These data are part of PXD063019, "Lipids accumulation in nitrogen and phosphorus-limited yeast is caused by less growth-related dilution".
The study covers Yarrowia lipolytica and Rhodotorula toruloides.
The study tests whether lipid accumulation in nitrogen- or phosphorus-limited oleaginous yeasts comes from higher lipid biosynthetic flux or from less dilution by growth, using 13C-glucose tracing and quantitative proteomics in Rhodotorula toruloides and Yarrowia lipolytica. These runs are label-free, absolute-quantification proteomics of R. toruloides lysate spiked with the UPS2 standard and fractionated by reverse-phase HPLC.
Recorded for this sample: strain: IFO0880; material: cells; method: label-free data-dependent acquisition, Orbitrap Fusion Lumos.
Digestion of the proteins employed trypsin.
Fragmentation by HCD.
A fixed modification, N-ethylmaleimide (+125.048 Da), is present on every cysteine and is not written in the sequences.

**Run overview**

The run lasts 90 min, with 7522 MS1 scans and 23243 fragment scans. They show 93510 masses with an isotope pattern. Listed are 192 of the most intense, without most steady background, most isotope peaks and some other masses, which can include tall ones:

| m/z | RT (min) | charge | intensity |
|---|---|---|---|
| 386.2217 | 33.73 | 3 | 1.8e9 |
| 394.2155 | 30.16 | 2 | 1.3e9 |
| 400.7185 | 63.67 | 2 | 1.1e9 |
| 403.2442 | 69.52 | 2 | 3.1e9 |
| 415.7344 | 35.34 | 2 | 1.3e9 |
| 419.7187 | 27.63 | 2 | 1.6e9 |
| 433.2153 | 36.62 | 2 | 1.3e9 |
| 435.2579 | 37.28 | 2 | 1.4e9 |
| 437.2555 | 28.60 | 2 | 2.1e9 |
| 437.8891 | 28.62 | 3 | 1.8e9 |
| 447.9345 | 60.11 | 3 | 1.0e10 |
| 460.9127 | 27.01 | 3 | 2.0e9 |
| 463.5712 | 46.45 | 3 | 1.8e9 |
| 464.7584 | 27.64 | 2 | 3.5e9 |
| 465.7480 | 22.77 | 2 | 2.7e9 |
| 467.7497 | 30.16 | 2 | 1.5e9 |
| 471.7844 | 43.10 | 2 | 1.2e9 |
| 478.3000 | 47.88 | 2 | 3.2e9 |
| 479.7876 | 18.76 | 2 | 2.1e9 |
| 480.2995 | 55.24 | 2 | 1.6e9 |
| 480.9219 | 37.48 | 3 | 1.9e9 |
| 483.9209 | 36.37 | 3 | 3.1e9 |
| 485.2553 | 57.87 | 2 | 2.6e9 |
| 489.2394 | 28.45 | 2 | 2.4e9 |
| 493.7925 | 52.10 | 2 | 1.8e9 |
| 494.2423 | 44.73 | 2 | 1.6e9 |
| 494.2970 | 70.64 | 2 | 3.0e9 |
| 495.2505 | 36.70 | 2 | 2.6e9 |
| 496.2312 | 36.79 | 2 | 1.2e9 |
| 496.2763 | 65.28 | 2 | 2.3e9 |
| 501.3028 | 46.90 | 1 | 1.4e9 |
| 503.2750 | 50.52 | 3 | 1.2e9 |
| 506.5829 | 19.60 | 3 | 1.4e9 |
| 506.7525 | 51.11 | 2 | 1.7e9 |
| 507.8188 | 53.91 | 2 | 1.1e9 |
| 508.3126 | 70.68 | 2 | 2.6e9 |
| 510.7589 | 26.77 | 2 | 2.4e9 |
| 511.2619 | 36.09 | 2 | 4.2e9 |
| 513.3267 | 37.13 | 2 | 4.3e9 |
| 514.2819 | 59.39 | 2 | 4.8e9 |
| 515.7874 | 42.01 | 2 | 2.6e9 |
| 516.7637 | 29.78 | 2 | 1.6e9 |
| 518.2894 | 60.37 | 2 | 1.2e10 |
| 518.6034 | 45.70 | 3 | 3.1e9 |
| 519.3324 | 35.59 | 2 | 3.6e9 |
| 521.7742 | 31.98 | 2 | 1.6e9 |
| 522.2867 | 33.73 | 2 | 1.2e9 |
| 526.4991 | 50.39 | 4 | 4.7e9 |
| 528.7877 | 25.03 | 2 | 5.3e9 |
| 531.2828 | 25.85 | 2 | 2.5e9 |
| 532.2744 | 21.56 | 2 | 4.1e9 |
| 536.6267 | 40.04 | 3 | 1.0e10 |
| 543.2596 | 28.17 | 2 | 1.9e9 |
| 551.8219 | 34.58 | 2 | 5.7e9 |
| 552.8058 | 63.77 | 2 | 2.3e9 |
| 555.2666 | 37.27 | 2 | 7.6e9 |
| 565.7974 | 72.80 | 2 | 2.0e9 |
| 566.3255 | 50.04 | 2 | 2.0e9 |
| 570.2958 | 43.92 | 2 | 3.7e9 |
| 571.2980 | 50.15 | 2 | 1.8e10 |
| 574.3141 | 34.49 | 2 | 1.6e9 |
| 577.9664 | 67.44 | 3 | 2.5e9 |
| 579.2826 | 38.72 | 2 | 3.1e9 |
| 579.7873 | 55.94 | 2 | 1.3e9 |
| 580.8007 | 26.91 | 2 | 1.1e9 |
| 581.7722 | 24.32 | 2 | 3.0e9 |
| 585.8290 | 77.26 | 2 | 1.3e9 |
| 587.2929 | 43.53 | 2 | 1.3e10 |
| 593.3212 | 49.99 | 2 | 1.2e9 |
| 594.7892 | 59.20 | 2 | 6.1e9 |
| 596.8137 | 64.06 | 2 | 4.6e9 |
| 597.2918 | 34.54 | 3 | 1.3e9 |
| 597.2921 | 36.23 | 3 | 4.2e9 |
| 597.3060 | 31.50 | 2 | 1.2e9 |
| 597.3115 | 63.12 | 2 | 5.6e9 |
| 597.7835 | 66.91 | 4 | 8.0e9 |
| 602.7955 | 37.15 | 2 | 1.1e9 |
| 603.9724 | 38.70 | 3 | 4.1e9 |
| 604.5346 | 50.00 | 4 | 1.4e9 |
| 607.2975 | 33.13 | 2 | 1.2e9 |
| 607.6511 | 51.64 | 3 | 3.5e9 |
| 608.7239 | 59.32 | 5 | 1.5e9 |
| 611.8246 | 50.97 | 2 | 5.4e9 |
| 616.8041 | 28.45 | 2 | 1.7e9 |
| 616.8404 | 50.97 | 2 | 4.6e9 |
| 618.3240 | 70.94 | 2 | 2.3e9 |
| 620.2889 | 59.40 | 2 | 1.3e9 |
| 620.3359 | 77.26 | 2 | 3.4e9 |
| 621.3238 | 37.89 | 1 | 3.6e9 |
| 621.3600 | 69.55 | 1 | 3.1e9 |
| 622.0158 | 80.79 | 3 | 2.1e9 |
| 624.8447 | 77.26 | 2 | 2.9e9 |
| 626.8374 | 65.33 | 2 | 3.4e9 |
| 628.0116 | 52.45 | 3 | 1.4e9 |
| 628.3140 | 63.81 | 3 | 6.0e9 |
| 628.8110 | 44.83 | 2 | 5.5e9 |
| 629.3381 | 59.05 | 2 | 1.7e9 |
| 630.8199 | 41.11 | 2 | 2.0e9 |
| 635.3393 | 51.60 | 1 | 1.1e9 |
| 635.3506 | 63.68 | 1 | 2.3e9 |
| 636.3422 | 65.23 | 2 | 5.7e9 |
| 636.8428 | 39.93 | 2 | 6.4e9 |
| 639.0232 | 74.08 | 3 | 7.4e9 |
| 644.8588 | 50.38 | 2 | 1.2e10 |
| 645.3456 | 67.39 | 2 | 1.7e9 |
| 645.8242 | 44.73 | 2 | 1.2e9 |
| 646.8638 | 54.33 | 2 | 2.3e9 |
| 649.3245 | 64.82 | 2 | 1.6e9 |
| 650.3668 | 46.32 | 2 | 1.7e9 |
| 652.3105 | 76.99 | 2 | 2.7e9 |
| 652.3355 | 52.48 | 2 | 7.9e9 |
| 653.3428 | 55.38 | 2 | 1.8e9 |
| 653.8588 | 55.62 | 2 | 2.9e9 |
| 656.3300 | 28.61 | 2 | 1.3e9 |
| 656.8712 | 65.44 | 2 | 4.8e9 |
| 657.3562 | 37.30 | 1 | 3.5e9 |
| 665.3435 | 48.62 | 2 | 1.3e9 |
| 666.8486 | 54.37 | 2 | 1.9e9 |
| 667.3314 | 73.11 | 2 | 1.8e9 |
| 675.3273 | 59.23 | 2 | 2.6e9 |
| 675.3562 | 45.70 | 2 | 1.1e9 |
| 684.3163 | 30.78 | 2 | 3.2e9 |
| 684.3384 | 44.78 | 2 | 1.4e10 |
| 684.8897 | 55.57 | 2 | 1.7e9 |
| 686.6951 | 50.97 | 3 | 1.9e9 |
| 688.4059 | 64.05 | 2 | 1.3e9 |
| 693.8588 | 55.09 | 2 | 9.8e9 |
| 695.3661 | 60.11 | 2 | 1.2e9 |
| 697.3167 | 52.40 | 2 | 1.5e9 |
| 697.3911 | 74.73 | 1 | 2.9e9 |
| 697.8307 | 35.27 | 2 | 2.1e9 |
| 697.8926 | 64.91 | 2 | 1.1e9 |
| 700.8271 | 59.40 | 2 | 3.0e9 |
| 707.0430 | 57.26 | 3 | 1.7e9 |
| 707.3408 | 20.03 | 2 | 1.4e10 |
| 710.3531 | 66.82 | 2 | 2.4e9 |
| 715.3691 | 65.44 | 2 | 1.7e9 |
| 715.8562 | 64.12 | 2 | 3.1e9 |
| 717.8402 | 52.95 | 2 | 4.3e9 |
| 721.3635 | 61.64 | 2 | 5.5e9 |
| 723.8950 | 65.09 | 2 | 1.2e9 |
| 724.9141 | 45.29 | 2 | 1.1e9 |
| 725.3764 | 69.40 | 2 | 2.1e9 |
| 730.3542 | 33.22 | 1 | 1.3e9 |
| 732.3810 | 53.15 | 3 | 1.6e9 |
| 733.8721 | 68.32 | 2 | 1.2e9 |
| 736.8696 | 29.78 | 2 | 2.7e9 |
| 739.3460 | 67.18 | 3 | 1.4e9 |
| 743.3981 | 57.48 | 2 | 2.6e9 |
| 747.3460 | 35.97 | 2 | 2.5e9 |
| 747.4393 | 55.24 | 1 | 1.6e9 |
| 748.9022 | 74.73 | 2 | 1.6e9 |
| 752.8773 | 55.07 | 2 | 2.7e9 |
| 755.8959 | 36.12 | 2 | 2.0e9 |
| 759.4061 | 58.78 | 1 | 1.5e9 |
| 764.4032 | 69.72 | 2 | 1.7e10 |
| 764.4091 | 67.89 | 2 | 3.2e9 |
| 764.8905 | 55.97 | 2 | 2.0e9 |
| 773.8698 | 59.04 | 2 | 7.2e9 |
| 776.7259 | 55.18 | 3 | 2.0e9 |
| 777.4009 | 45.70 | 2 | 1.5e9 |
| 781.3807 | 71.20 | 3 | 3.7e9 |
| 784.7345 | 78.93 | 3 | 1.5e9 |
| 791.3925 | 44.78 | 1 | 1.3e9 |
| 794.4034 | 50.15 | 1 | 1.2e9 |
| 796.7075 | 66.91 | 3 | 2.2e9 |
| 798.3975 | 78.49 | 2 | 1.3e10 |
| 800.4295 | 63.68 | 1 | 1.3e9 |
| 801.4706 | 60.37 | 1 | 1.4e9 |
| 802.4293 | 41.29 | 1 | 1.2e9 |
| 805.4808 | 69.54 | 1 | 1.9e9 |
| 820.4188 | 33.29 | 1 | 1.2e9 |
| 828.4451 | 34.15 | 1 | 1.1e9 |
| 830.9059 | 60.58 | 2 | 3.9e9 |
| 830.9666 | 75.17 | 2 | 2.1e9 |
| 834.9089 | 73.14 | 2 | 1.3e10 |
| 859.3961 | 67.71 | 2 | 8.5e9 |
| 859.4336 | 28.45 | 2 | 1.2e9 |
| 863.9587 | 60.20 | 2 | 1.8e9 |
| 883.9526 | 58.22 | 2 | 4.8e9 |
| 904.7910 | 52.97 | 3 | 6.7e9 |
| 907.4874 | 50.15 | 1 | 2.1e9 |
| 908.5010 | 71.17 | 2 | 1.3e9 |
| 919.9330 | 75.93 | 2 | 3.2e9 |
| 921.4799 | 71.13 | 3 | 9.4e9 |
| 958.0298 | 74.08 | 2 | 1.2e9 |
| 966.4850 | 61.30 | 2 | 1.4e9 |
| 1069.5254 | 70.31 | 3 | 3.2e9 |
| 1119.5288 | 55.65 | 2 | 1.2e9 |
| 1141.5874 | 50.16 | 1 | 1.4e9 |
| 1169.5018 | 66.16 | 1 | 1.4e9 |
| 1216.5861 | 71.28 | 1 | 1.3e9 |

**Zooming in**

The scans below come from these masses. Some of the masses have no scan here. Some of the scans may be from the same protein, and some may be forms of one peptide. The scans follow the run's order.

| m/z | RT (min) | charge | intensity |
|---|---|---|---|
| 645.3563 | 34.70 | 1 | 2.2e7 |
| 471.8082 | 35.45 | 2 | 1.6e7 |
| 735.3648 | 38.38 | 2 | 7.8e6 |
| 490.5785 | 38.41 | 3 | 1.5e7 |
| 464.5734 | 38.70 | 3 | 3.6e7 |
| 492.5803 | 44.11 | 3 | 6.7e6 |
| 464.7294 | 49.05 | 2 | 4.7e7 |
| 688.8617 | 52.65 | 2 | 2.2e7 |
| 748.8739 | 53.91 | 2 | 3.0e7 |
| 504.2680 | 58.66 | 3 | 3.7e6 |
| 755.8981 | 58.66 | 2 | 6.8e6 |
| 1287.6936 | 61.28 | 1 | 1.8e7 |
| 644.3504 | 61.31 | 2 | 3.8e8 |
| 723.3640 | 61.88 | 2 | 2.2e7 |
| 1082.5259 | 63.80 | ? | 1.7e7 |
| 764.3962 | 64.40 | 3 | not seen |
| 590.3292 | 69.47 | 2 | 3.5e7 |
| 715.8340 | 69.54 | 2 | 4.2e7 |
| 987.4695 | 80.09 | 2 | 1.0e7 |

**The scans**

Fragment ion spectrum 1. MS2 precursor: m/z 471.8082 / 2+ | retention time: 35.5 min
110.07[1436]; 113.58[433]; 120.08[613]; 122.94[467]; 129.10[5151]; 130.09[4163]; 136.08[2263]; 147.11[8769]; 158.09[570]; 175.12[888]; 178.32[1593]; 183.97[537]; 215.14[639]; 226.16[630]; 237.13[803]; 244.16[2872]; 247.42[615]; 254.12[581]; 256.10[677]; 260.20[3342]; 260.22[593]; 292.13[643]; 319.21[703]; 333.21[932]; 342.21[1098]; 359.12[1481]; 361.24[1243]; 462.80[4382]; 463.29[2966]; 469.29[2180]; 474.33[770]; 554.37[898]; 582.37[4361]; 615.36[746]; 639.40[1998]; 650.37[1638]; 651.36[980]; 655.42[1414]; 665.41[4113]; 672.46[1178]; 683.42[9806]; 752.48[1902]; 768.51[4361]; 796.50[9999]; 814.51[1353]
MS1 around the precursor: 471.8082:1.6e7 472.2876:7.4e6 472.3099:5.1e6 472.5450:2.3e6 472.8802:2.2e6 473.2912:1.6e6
Putative IDs:
1. NRVVLTLK	80%
Protein: U3 snoRNP-associated protein Rrp5 (AAT19DRAFT_14371, A0A2T0ABG3), if the peptide is right
Peak annotations: 129.10: y1-18, 130.09: y1-17, 147.11: y1, 215.14: int(LT), 254.12: b2-17, 260.20: y2, 333.21: b6-18(2+), 342.21: b6(2+), 361.24: y3, 462.80: precursor-18(2+), 463.29: precursor-17(2+), 469.29: b4, 474.33: y4, 554.37: a5, 582.37: b5, 655.42: a6, 665.41: b6-18, 672.46: y6, 683.42: b6, 768.51: a7, 796.50: b7

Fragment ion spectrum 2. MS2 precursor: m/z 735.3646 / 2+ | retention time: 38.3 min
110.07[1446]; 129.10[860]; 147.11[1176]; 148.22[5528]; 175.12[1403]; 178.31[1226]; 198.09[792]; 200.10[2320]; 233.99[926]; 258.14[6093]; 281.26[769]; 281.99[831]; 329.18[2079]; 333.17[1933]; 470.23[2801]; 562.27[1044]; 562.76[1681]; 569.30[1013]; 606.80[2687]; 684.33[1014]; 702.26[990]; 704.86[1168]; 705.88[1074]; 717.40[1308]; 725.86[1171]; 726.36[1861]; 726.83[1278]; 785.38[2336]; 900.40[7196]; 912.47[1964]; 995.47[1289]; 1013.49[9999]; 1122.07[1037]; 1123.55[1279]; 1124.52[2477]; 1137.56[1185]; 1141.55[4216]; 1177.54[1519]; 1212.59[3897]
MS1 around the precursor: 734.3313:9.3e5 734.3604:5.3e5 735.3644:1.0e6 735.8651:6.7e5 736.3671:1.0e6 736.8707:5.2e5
Putative IDs:
1. SGLAQLDTDVHGEK	99%
Protein: P-type phospholipid transporter (FGENESH: predicted gene_10.105, A0A0K3CL41)
Peak annotations: 110.07: immonium H, 129.10: y1-18, 147.11: y1, 200.10: int(AQ), 258.14: b3, 329.18: b4, 333.17: y3, 470.23: y4, 562.27: y10-18(2+), 562.76: y10-17(2+), 569.30: y5, 606.80: y11(2+), 684.33: y6, 726.36: precursor-18(2+), 785.38: y7, 900.40: y8, 995.47: y9-18, 1013.49: y9, 1123.55: y10-18, 1124.52: y10-17, 1137.56: b11, 1141.55: y10, 1177.54: b12-17, 1212.59: y11

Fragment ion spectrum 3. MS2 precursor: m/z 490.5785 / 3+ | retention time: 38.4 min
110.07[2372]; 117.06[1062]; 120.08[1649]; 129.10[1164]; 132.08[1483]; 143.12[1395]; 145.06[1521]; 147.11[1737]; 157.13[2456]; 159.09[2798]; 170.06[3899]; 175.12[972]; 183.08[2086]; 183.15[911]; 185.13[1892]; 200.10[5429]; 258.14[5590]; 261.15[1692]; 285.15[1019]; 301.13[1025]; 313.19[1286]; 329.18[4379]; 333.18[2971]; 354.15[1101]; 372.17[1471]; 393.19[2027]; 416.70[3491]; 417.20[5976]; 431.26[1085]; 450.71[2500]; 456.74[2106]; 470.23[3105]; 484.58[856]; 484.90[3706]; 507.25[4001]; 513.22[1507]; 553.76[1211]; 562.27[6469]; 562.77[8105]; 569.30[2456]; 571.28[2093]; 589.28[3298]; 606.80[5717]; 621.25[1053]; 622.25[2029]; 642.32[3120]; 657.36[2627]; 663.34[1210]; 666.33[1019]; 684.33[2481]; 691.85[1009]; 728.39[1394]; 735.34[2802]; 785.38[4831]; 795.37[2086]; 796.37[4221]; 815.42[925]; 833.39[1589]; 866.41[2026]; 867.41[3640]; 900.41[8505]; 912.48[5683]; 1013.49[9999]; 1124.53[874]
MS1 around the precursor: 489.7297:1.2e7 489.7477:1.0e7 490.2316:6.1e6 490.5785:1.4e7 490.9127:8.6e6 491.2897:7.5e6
Same neutral mass as scan 2, in a different charge state and at about the same time. The peaks in common include that scan's y3, y4, y5, y6, y7, y8, y9 and y11(2+).
Putative IDs:
1. SGLAQLDTDVHGEK	99%
Protein: P-type phospholipid transporter (FGENESH: predicted gene_10.105, A0A0K3CL41)
Peak annotations: 110.07: immonium H, 117.06: a2, 129.10: y1-18, 145.06: b2, 147.11: y1, 157.13: int(LA-28), 185.13: int(LA), 200.10: int(AQ), 258.14: b3, 285.15: y5(2+), 313.19: int(LAQ), 329.18: b4, 333.18: y3, 393.19: y7(2+), 450.71: y8(2+), 470.23: y4, 484.58: precursor-18(3+), 484.90: precursor-17(3+), 507.25: y9(2+), 562.27: y10-18(2+), 562.77: y10-17(2+), 569.30: y5, 571.28: y10(2+), 589.28: b12-17(2+), 606.80: y11(2+), 663.34: y12(2+), 666.33: y6-18, 684.33: y6, 691.85: y13(2+), 785.38: y7, 900.41: y8, 1013.49: y9, 1124.53: y10-17

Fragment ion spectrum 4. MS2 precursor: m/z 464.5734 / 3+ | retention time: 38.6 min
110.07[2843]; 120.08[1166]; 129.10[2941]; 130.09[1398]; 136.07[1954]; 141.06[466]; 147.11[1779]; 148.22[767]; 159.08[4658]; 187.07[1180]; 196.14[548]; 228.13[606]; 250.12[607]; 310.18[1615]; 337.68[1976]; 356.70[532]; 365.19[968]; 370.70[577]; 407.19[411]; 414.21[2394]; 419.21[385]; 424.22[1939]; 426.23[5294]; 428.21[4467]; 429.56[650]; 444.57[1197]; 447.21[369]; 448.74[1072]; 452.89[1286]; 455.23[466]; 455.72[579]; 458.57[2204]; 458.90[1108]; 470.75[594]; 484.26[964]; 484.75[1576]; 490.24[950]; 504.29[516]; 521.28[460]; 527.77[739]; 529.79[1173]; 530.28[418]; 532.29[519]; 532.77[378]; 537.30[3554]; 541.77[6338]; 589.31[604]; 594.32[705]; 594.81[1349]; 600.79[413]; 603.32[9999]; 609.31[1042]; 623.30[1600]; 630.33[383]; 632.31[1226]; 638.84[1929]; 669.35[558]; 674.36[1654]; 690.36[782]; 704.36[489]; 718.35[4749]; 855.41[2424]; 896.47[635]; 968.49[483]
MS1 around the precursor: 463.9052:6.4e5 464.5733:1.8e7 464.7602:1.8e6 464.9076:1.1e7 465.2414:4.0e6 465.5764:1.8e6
Putative IDs:
1. DAFRVEHLNYK	99%
Protein: U3 snoRNP-associated protein Rrp5 (AAT19DRAFT_14371, A0A2T0ABG3)
Peak annotations: 110.07: immonium H, 120.08: immonium F, 129.10: y1-18, 130.09: y1-17, 136.07: immonium Y, 147.11: y1, 159.08: a2, 187.07: b2, 228.13: int(LN), 310.18: y2, 337.68: y5(2+), 365.19: int(HLN), 407.19: y3-17, 419.21: b7-18(2+), 424.22: y3, 426.23: y10(3+), 428.21: b7(2+), 458.57: precursor-18(3+), 458.90: precursor-17(3+), 484.75: b8(2+), 490.24: b4, 521.28: y8-17(2+), 529.79: y8(2+), 532.29: int(FRVE), 532.77: b9-18(2+), 537.30: y4, 541.77: b9(2+), 589.31: b5, 594.32: y9-18(2+), 594.81: y9-17(2+), 603.32: y9(2+), 623.30: b10(2+), 630.33: y10-17(2+), 638.84: y10(2+), 674.36: y5, 690.36: a6, 718.35: b6, 855.41: b7, 968.49: b8

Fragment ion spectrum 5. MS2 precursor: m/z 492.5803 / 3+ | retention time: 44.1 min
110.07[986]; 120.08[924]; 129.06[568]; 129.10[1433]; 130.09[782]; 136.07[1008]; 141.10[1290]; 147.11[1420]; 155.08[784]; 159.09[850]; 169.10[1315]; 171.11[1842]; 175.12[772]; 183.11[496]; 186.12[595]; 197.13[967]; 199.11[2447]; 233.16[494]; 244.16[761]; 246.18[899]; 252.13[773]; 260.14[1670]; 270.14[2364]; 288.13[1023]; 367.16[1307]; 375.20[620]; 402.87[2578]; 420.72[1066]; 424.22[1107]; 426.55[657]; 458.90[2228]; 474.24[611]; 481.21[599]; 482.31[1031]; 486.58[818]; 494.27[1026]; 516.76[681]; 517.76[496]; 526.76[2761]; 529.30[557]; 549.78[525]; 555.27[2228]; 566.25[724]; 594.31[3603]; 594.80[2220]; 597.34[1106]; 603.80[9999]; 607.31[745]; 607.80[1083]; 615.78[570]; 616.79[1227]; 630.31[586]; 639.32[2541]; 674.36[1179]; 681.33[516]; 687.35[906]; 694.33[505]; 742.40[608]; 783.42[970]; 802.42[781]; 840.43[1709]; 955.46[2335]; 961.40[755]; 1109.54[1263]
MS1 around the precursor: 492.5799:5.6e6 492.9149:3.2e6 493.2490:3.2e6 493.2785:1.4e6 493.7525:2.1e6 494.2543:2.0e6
Putative IDs:
1. TPAPGPN[+0.9840]GWDHVVK	99%
Protein: Aspartate aminotransferase (FGENESH: predicted gene_1.503, A0A0K3C7K8)
Peak annotations: 110.07: immonium H, 129.10: y1-18, 130.09: y1-17, 141.10: int(PA-28), 147.11: y1, 155.08: int(PG), 159.09: immonium W, 169.10: int(PA), 171.11: a2, 199.11: b2, 246.18: y2, 252.13: b3-18, 270.14: b3, 367.16: int(PGPN[+0.9840]), 402.87: y11(3+), 420.72: y7(2+), 424.22: b5, 426.55: y12(3+), 458.90: y13(3+), 482.31: y4, 486.58: precursor-18(3+), 517.76: y9-18(2+), 526.76: y9(2+), 555.27: y10(2+), 566.25: b11(2+), 594.80: y11-18(2+), 597.34: y5, 603.80: y11(2+), 615.78: b12(2+), 630.31: y12-18(2+), 639.32: y12(2+), 783.42: y6, 840.43: y7, 955.46: y8, 1109.54: y10

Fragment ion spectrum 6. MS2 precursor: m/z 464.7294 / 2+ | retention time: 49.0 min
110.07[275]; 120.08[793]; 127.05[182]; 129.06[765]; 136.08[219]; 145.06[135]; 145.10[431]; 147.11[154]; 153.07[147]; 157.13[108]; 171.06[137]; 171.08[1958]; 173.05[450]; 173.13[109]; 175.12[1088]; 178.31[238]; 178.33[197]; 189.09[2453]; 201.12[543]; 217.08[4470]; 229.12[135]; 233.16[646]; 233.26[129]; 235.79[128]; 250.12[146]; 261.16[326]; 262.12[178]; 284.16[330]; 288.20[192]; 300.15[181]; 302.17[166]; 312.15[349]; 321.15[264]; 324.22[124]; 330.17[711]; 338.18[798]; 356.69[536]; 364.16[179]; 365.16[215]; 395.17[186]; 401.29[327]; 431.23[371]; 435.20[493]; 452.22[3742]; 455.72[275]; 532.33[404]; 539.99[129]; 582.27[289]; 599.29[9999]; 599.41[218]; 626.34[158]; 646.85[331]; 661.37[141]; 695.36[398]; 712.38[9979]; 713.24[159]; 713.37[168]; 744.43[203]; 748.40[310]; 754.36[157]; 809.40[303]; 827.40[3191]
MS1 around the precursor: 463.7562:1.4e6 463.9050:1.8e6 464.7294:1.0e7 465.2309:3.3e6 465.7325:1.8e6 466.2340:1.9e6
Putative IDs:
1. TDLFNYR	99%
Protein: BY PROTMAP: gi|472580751|gb|EMS18529.1| myosin regulatory light chain 9 [Rhodosporidium toruloides NP11] gi|647402977|emb|CDR49165.1| RHTO0S23e02058g1_1 [Rhodosporidium toruloides] (FGENESH: predicted gene_1.12, A0A0K3CAH7)
Peak annotations: 120.08: immonium F, 136.08: immonium Y, 175.12: y1, 189.09: a2, 201.12: int(DL-28), 217.08: b2, 229.12: int(DL), 233.16: int(LF-28), 261.16: int(LF), 262.12: int(FN), 300.15: y4(2+), 302.17: a3, 312.15: b3-18, 321.15: y2-17, 330.17: b3, 338.18: y2, 356.69: y5(2+), 435.20: y3-17, 452.22: y3, 455.72: precursor-18(2+), 582.27: y4-17, 599.29: y4, 695.36: y5-17, 712.38: y5, 809.40: y6-18, 827.40: y6

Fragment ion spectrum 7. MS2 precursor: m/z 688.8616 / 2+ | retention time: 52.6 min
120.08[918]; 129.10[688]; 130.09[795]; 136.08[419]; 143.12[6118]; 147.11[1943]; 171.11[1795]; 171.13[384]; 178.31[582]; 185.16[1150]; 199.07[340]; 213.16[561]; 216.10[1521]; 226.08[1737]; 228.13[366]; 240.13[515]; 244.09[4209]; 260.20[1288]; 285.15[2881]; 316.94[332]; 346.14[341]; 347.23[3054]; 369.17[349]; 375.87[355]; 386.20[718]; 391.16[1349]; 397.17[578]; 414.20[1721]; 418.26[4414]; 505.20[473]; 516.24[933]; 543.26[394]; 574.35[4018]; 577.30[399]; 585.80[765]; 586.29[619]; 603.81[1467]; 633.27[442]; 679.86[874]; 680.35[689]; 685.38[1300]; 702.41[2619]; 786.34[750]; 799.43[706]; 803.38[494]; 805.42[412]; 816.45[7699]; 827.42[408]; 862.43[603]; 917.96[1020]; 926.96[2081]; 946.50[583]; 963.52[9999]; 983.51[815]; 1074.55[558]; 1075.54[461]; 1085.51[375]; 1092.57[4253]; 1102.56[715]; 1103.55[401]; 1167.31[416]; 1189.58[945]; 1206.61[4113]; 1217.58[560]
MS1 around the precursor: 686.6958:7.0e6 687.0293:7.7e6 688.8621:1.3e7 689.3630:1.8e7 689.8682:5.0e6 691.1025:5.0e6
Putative IDs:
1. GINEFNQGVASLK	99%
Protein: P-type phospholipid transporter (FGENESH: predicted gene_10.105, A0A0K3CL41)
Peak annotations: 120.08: immonium F, 129.10: y1-18, 130.09: y1-17, 143.12: a2, 147.11: y1, 171.11: b2, 216.10: int(NE-28), 226.08: int(NE-18), 228.13: int(IN), 244.09: int(NE), 260.20: y2, 285.15: b3, 347.23: y3, 386.20: a4, 391.16: int(NEF), 397.17: b4-17, 414.20: b4, 418.26: y4, 505.20: int(NEFN), 574.35: y6, 603.81: y11(2+), 679.86: precursor-18(2+), 680.35: precursor-17(2+), 685.38: y7-17, 702.41: y7, 786.34: b7-17, 799.43: y8-17, 816.45: y8, 946.50: y9-17, 963.52: y9, 1074.55: y10-18, 1075.54: y10-17, 1092.57: y10, 1189.58: y11-17, 1206.61: y11

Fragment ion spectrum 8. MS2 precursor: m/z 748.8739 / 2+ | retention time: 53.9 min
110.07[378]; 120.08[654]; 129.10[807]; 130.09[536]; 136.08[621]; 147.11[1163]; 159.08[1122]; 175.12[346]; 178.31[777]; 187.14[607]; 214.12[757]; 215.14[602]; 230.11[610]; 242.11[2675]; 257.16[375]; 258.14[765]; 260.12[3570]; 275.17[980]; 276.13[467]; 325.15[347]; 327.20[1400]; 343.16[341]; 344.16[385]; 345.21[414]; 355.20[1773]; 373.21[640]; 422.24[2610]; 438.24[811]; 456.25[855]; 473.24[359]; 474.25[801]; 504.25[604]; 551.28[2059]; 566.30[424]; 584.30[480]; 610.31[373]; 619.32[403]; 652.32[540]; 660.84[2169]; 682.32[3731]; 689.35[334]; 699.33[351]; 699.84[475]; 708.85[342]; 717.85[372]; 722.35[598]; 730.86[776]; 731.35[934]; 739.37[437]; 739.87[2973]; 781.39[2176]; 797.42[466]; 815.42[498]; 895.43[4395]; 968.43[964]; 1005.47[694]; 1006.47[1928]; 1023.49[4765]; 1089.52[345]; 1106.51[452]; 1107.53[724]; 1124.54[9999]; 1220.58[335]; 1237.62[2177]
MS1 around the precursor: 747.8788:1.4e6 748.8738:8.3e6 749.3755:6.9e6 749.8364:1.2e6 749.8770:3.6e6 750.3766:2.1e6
Putative IDs:
1. TGTLTQNVMEFQK	99%
Protein: P-type phospholipid transporter (FGENESH: predicted gene_10.105, A0A0K3CL41)
Peak annotations: 120.08: immonium F, 129.10: y1-18, 130.09: y1-17, 147.11: y1, 159.08: b2, 187.14: int(TL-28), 214.12: int(NV), 215.14: int(TL), 230.11: int(TQ), 242.11: b3-18, 257.16: y2-18, 258.14: y2-17, 260.12: b3, 275.17: y2, 276.13: int(FQ), 344.16: int(TQN), 345.21: a4, 355.20: b4-18, 373.21: b4, 422.24: y3, 456.25: b5-18, 474.25: b5, 551.28: y4, 584.30: b6-18, 610.31: y10-18(2+), 619.32: y10(2+), 660.84: y11-18(2+), 682.32: y5, 689.35: y12-18(2+), 699.33: b7-17, 739.87: precursor-18(2+), 781.39: y6, 797.42: b8-18, 815.42: b8, 895.43: y7, 1005.47: y8-18, 1006.47: y8-17, 1023.49: y8, 1107.53: y9-17, 1124.54: y9, 1237.62: y10

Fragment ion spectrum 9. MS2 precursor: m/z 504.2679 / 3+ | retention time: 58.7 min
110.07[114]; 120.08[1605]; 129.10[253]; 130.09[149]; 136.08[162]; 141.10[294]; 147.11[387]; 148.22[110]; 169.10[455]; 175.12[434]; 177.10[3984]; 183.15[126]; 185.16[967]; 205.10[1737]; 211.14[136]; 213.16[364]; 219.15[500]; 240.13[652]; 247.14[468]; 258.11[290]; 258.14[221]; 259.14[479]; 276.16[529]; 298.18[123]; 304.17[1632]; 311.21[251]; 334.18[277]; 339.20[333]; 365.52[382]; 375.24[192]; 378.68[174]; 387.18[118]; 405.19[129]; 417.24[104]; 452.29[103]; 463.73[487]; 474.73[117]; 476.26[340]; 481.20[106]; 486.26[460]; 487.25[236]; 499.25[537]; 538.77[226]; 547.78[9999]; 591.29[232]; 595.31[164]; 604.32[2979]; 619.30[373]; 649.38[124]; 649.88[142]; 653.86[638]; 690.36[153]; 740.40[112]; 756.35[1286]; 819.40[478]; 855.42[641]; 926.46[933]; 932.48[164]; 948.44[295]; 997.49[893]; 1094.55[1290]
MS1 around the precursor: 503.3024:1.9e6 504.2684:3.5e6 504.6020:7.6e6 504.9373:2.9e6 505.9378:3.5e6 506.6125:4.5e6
Putative IDs:
1. GFVLPAAVHDVEEK	99%
Protein: U3 snoRNP-associated protein Rrp5 (AAT19DRAFT_14371, A0A2T0ABG3)
Peak annotations: 110.07: immonium H, 120.08: immonium F, 129.10: y1-18, 130.09: y1-17, 141.10: int(PA-28), 147.11: y1, 169.10: int(PA), 177.10: a2, 183.15: int(LP-28), 185.16: int(VL-28), 205.10: b2, 211.14: int(LP), 213.16: int(VL), 219.15: int(FV-28), 240.13: int(PAA), 247.14: int(FV), 258.14: y2-18, 276.16: y2, 304.17: b3, 339.20: int(PAAV), 378.68: y6(2+), 463.73: y8(2+), 476.26: int(PAAVH), 481.20: int(HDVE), 499.25: y9(2+), 538.77: y10-18(2+), 547.78: y10(2+), 591.29: int(PAAVHD), 595.31: y11-18(2+), 604.32: y11(2+), 619.30: y5, 653.86: y12(2+), 756.35: y6, 855.42: y7, 926.46: y8, 997.49: y9, 1094.55: y10

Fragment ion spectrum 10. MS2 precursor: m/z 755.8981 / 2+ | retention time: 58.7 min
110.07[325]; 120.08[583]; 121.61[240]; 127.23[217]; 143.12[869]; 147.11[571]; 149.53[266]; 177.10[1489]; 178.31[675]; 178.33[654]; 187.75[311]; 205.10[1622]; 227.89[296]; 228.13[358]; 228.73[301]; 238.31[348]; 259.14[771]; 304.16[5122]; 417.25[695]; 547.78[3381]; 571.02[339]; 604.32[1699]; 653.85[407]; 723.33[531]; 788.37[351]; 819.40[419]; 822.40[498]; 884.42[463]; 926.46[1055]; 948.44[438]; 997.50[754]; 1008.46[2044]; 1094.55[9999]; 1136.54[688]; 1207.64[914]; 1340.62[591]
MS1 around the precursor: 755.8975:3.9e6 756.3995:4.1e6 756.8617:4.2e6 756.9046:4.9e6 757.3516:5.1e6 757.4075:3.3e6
The same neutral mass as scan 9, at another charge and at about the same time. Recurring here: scan 9's b3, y1, y8, y9, y10, y10(2+), y11(2+) and y12(2+).
Putative IDs:
1. GFVLPAAVHDVEEK	90%
Protein: U3 snoRNP-associated protein Rrp5 (AAT19DRAFT_14371, A0A2T0ABG3)
Peak annotations: 110.07: immonium H, 120.08: immonium F, 147.11: y1, 177.10: a2, 205.10: b2, 304.16: b3, 417.25: b4, 547.78: y10(2+), 604.32: y11(2+), 653.85: y12(2+), 926.46: y8, 997.50: y9, 1094.55: y10, 1207.64: y11

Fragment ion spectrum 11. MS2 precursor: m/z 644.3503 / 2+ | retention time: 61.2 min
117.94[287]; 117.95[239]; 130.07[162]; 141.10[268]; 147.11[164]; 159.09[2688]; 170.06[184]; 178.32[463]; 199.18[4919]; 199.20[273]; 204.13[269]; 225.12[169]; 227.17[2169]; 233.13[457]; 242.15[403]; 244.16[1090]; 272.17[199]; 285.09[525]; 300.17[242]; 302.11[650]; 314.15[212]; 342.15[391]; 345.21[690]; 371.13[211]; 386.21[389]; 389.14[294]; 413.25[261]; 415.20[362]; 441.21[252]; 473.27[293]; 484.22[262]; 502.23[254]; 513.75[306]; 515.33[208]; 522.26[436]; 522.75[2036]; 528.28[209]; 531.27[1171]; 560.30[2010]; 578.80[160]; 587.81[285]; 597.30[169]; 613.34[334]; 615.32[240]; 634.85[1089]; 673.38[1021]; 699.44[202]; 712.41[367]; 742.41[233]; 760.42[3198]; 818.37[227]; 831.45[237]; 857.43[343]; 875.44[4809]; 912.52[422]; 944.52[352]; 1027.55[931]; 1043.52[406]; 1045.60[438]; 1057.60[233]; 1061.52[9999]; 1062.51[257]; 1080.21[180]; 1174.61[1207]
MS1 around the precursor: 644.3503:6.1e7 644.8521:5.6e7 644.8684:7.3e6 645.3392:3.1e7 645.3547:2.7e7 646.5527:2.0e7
Putative IDs:
1. ILWDSISQTPK	99%
Protein: U3 snoRNP-associated protein Rrp5 (AAT19DRAFT_14371, A0A2T0ABG3)
Peak annotations: 147.11: y1, 159.09: immonium W, 199.18: a2, 227.17: b2, 244.16: y2, 272.17: int(LW-28), 300.17: int(LW), 302.11: int(WD), 345.21: y3, 371.13: int(WDS-18), 389.14: int(WDS), 413.25: b3, 415.20: int(LWD), 473.27: y4, 502.23: int(LWDS), 522.26: y9-18(2+), 522.75: y9-17(2+), 528.28: b4, 531.27: y9(2+), 560.30: y5, 578.80: y10-18(2+), 587.81: y10(2+), 597.30: b5-18, 615.32: b5, 673.38: y6, 742.41: y7-18, 760.42: y7, 857.43: y8-18, 875.44: y8, 1043.52: y9-18, 1061.52: y9, 1174.61: y10

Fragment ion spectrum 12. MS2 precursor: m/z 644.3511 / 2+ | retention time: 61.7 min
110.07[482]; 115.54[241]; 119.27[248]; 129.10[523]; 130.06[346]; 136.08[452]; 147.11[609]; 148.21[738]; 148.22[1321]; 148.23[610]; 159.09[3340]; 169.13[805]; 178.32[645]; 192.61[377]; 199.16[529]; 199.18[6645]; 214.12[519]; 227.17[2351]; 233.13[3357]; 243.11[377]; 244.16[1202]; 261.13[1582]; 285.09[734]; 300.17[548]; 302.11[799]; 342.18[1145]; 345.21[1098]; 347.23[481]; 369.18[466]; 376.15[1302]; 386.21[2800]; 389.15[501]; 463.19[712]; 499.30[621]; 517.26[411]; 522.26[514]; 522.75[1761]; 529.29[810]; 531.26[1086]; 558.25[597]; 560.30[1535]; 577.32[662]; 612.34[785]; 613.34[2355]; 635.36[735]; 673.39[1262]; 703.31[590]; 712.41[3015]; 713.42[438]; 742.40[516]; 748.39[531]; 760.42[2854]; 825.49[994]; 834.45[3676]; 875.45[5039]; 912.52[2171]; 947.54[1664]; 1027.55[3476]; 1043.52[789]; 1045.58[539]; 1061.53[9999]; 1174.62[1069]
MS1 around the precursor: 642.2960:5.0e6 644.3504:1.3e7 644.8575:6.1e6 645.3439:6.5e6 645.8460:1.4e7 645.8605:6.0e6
Same precursor as scan 11. Recurring here: scan 11's y3, y5, y6, y7, y8, y9, y9(2+) and y10.
Putative IDs:
1. ILWDSISQTPK	99%
Protein: U3 snoRNP-associated protein Rrp5 (AAT19DRAFT_14371, A0A2T0ABG3)
Peak annotations: 129.10: y1-18, 147.11: y1, 159.09: immonium W, 199.18: a2, 227.17: b2, 244.16: y2, 300.17: int(LW), 302.11: int(WD), 345.21: y3, 522.26: y9-18(2+), 522.75: y9-17(2+), 531.26: y9(2+), 560.30: y5, 635.36: precursor-18(2+), 673.39: y6, 742.40: y7-18, 760.42: y7, 875.45: y8, 1043.52: y9-18, 1061.53: y9, 1174.62: y10

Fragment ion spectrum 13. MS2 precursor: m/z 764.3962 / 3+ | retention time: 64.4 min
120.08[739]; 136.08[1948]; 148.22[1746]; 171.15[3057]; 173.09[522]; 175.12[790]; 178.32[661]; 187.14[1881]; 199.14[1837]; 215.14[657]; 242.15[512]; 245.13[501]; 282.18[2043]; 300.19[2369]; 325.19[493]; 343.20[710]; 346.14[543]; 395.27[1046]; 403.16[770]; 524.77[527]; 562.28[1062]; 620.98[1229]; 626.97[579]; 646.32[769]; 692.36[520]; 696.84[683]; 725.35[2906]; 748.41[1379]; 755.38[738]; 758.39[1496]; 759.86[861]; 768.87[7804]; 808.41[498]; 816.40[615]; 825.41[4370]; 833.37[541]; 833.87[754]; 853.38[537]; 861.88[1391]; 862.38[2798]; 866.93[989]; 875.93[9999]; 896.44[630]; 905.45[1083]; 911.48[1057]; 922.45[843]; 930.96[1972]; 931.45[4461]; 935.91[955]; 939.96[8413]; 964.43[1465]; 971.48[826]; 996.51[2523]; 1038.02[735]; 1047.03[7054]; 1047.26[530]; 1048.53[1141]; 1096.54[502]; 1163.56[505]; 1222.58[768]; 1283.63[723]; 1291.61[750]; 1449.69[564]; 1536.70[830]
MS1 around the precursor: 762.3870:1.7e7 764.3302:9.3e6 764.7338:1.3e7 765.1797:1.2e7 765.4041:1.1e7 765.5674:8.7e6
Putative IDs:
1. VVTIQTISGTGAN[+0.9840]HYGGAFLQR	99%
Protein: Aspartate aminotransferase (FGENESH: predicted gene_1.503, A0A0K3C7K8)
Peak annotations: 120.08: immonium F, 136.08: immonium Y, 171.15: a2, 175.12: y1, 187.14: int(TI-28), 199.14: b2, 215.14: int(TI), 242.15: int(IQ), 282.18: b3-18, 300.19: b3, 325.19: int(TIQ-18), 343.20: int(TIQ), 395.27: b4-18, 524.77: y9(2+), 646.32: y12(2+), 696.84: y13(2+), 725.35: y14(2+), 748.41: y7, 758.39: precursor-18(3+), 759.86: y15-18(2+), 768.87: y15(2+), 816.40: y16-18(2+), 825.41: y16(2+), 866.93: y17-18(2+), 875.93: y17(2+), 911.48: y8, 930.96: y18-18(2+), 931.45: y18-17(2+), 939.96: y18(2+), 996.51: y19(2+), 1038.02: y20-18(2+), 1047.03: y20(2+), 1048.53: y9, 1163.56: y10, 1291.61: y12, 1449.69: y14

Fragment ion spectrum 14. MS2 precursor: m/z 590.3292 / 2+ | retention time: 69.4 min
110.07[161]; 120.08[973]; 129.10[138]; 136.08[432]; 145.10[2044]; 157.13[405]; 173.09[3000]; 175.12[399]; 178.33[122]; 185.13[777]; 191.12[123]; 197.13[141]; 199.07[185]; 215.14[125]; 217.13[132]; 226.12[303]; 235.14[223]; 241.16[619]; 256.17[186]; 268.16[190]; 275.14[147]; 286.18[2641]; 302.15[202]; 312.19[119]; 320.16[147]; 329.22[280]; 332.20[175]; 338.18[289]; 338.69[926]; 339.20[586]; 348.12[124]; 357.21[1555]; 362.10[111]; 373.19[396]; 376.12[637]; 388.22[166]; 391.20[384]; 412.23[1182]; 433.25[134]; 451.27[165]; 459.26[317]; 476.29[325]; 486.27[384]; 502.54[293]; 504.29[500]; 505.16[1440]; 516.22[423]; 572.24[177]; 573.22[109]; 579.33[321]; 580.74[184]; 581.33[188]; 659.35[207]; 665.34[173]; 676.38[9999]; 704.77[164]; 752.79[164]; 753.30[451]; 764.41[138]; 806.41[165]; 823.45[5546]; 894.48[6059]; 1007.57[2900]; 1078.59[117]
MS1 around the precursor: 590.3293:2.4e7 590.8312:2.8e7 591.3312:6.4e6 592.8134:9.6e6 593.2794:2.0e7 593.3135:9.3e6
Putative IDs:
1. TALAFPQLYR	99%
Protein: P-type phospholipid transporter (FGENESH: predicted gene_10.105, A0A0K3CL41)
Peak annotations: 120.08: immonium F, 136.08: immonium Y, 145.10: a2, 157.13: int(AL-28), 173.09: b2, 175.12: y1, 185.13: int(AL), 226.12: int(PQ), 256.17: int(ALA), 268.16: b3-18, 286.18: b3, 329.22: a4, 332.20: int(LAF), 338.18: y2, 338.69: y5(2+), 339.20: b4-18, 357.21: b4, 373.19: int(FPQ), 412.23: y6(2+), 451.27: y3, 476.29: a5, 486.27: b5-18, 504.29: b5, 579.33: y4, 581.33: precursor-18(2+), 659.35: y5-17, 676.38: y5, 823.45: y6, 894.48: y7, 1007.57: y8

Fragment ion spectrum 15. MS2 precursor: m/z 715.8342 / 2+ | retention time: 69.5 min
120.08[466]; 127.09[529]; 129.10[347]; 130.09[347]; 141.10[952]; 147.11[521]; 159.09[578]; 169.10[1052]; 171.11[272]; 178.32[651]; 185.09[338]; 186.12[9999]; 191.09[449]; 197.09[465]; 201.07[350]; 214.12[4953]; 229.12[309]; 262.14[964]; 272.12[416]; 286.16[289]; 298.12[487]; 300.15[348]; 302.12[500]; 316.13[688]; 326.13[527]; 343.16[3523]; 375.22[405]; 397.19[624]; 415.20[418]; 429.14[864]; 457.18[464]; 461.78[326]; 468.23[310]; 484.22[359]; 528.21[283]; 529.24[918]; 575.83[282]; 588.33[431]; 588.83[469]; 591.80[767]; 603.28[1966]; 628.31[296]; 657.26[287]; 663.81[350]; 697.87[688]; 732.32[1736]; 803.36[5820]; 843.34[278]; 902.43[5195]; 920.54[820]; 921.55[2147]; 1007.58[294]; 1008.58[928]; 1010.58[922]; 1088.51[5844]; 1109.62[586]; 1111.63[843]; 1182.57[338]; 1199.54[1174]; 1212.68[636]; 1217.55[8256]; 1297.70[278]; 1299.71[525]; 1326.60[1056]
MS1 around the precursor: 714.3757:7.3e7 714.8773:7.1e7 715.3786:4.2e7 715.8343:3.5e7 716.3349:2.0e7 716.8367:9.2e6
Putative IDs:
1. NVEWVAECIDK	99%
Protein: Aspartate aminotransferase (FGENESH: predicted gene_1.503, A0A0K3C7K8)
Peak annotations: 129.10: y1-18, 130.09: y1-17, 147.11: y1, 159.09: immonium W, 171.11: int(VA), 186.12: a2, 197.09: b2-17, 214.12: b2, 229.12: int(VE), 262.14: y2, 298.12: int(EW-18), 300.15: int(VAE), 316.13: int(EW), 326.13: b3-17, 343.16: b3, 375.22: y3, 397.19: int(VEW-18), 415.20: int(VEW), 429.14: int(AEC), 457.18: int(CID), 528.21: int(VAEC), 529.24: b4, 603.28: y4, 628.31: b5, 732.32: y5, 803.36: y6, 902.43: y7, 1088.51: y8, 1199.54: y9-18, 1217.55: y9

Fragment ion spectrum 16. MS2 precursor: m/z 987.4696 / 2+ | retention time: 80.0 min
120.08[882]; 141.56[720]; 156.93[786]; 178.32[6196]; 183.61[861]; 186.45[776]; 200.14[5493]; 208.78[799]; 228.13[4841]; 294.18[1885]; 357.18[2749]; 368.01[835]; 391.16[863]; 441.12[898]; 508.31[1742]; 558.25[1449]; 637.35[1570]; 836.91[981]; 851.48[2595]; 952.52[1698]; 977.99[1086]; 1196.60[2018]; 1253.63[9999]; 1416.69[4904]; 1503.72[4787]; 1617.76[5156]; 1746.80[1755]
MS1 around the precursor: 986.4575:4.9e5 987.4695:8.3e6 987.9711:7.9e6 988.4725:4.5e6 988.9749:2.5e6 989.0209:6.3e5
Putative IDs:
1. NLENSYGDETTLETLFK	99%
Protein: U3 snoRNP-associated protein Rrp5 (AAT19DRAFT_14371, A0A2T0ABG3)
Peak annotations: 120.08: immonium F, 200.14: a2, 228.13: b2, 294.18: y2, 357.18: b3, 508.31: y4, 558.25: b5, 637.35: y5, 851.48: y7, 1196.60: y10, 1253.63: y11, 1416.69: y12, 1503.72: y13, 1617.76: y14, 1746.80: y15

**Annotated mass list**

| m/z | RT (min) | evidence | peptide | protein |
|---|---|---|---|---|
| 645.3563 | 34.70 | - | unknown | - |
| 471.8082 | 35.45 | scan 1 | NRVVLTLK (uncertain) | U3 snoRNP-associated protein Rrp5 (A0A2T0ABG3), if the peptide is right |
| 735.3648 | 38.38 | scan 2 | SGLAQLDTDVHGEK | P-type phospholipid transporter (A0A0K3CL41) |
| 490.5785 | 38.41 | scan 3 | SGLAQLDTDVHGEK | P-type phospholipid transporter (A0A0K3CL41) |
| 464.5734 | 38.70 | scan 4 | DAFRVEHLNYK | U3 snoRNP-associated protein Rrp5 (A0A2T0ABG3) |
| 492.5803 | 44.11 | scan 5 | TPAPGPN[+0.9840]GWDHVVK | Aspartate aminotransferase (A0A0K3C7K8) |
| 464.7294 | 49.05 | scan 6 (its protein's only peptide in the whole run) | TDLFNYR | BY PROTMAP: gi|472580751|gb|EMS18529.1| myosin regulatory light chain 9 [Rhodosporidium toruloides NP11] gi|647402977|emb|CDR49165.1| RHTO0S23e02058g1_1 [Rhodosporidium toruloides] (A0A0K3CAH7) (rests on one peptide) |
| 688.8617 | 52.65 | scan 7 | GINEFNQGVASLK | P-type phospholipid transporter (A0A0K3CL41) |
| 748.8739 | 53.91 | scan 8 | TGTLTQNVMEFQK | P-type phospholipid transporter (A0A0K3CL41) |
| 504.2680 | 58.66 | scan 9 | GFVLPAAVHDVEEK | U3 snoRNP-associated protein Rrp5 (A0A2T0ABG3) |
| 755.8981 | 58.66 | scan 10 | GFVLPAAVHDVEEK | U3 snoRNP-associated protein Rrp5 (A0A2T0ABG3) |
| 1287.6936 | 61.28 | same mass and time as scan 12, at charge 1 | ILWDSISQTPK | U3 snoRNP-associated protein Rrp5 (A0A2T0ABG3) |
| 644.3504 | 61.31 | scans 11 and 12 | ILWDSISQTPK | U3 snoRNP-associated protein Rrp5 (A0A2T0ABG3) |
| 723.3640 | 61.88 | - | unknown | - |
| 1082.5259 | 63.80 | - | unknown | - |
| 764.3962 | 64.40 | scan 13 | VVTIQTISGTGAN[+0.9840]HYGGAFLQR | Aspartate aminotransferase (A0A0K3C7K8) |
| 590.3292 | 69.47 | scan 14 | TALAFPQLYR | P-type phospholipid transporter (A0A0K3CL41) |
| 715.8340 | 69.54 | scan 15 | NVEWVAECIDK | Aspartate aminotransferase (A0A0K3C7K8) |
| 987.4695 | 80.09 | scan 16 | NLENSYGDETTLETLFK | U3 snoRNP-associated protein Rrp5 (A0A2T0ABG3) |

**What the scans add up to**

- Scans 2, 3, 7, 8 and 14: 4 peptides of P-type phospholipid transporter (FGENESH: predicted gene_10.105, A0A0K3CL41). These scans cover residues 731-743, 1093-1106, 1295-1304 and 1835-1847 of its 1858 residues.
- Scans 4, 9, 10, 11, 12 and 16: 4 peptides of U3 snoRNP-associated protein Rrp5 (AAT19DRAFT_14371, A0A2T0ABG3). These scans cover residues 149-159, 298-311, 439-449 and 1350-1366 of its 1560 residues. Scan 1 may belong here too.
- Scans 5, 13 and 15: 3 peptides of Aspartate aminotransferase (FGENESH: predicted gene_1.503, A0A0K3C7K8). These scans cover residues 128-149, 381-394 and 435-445 of its 451 residues.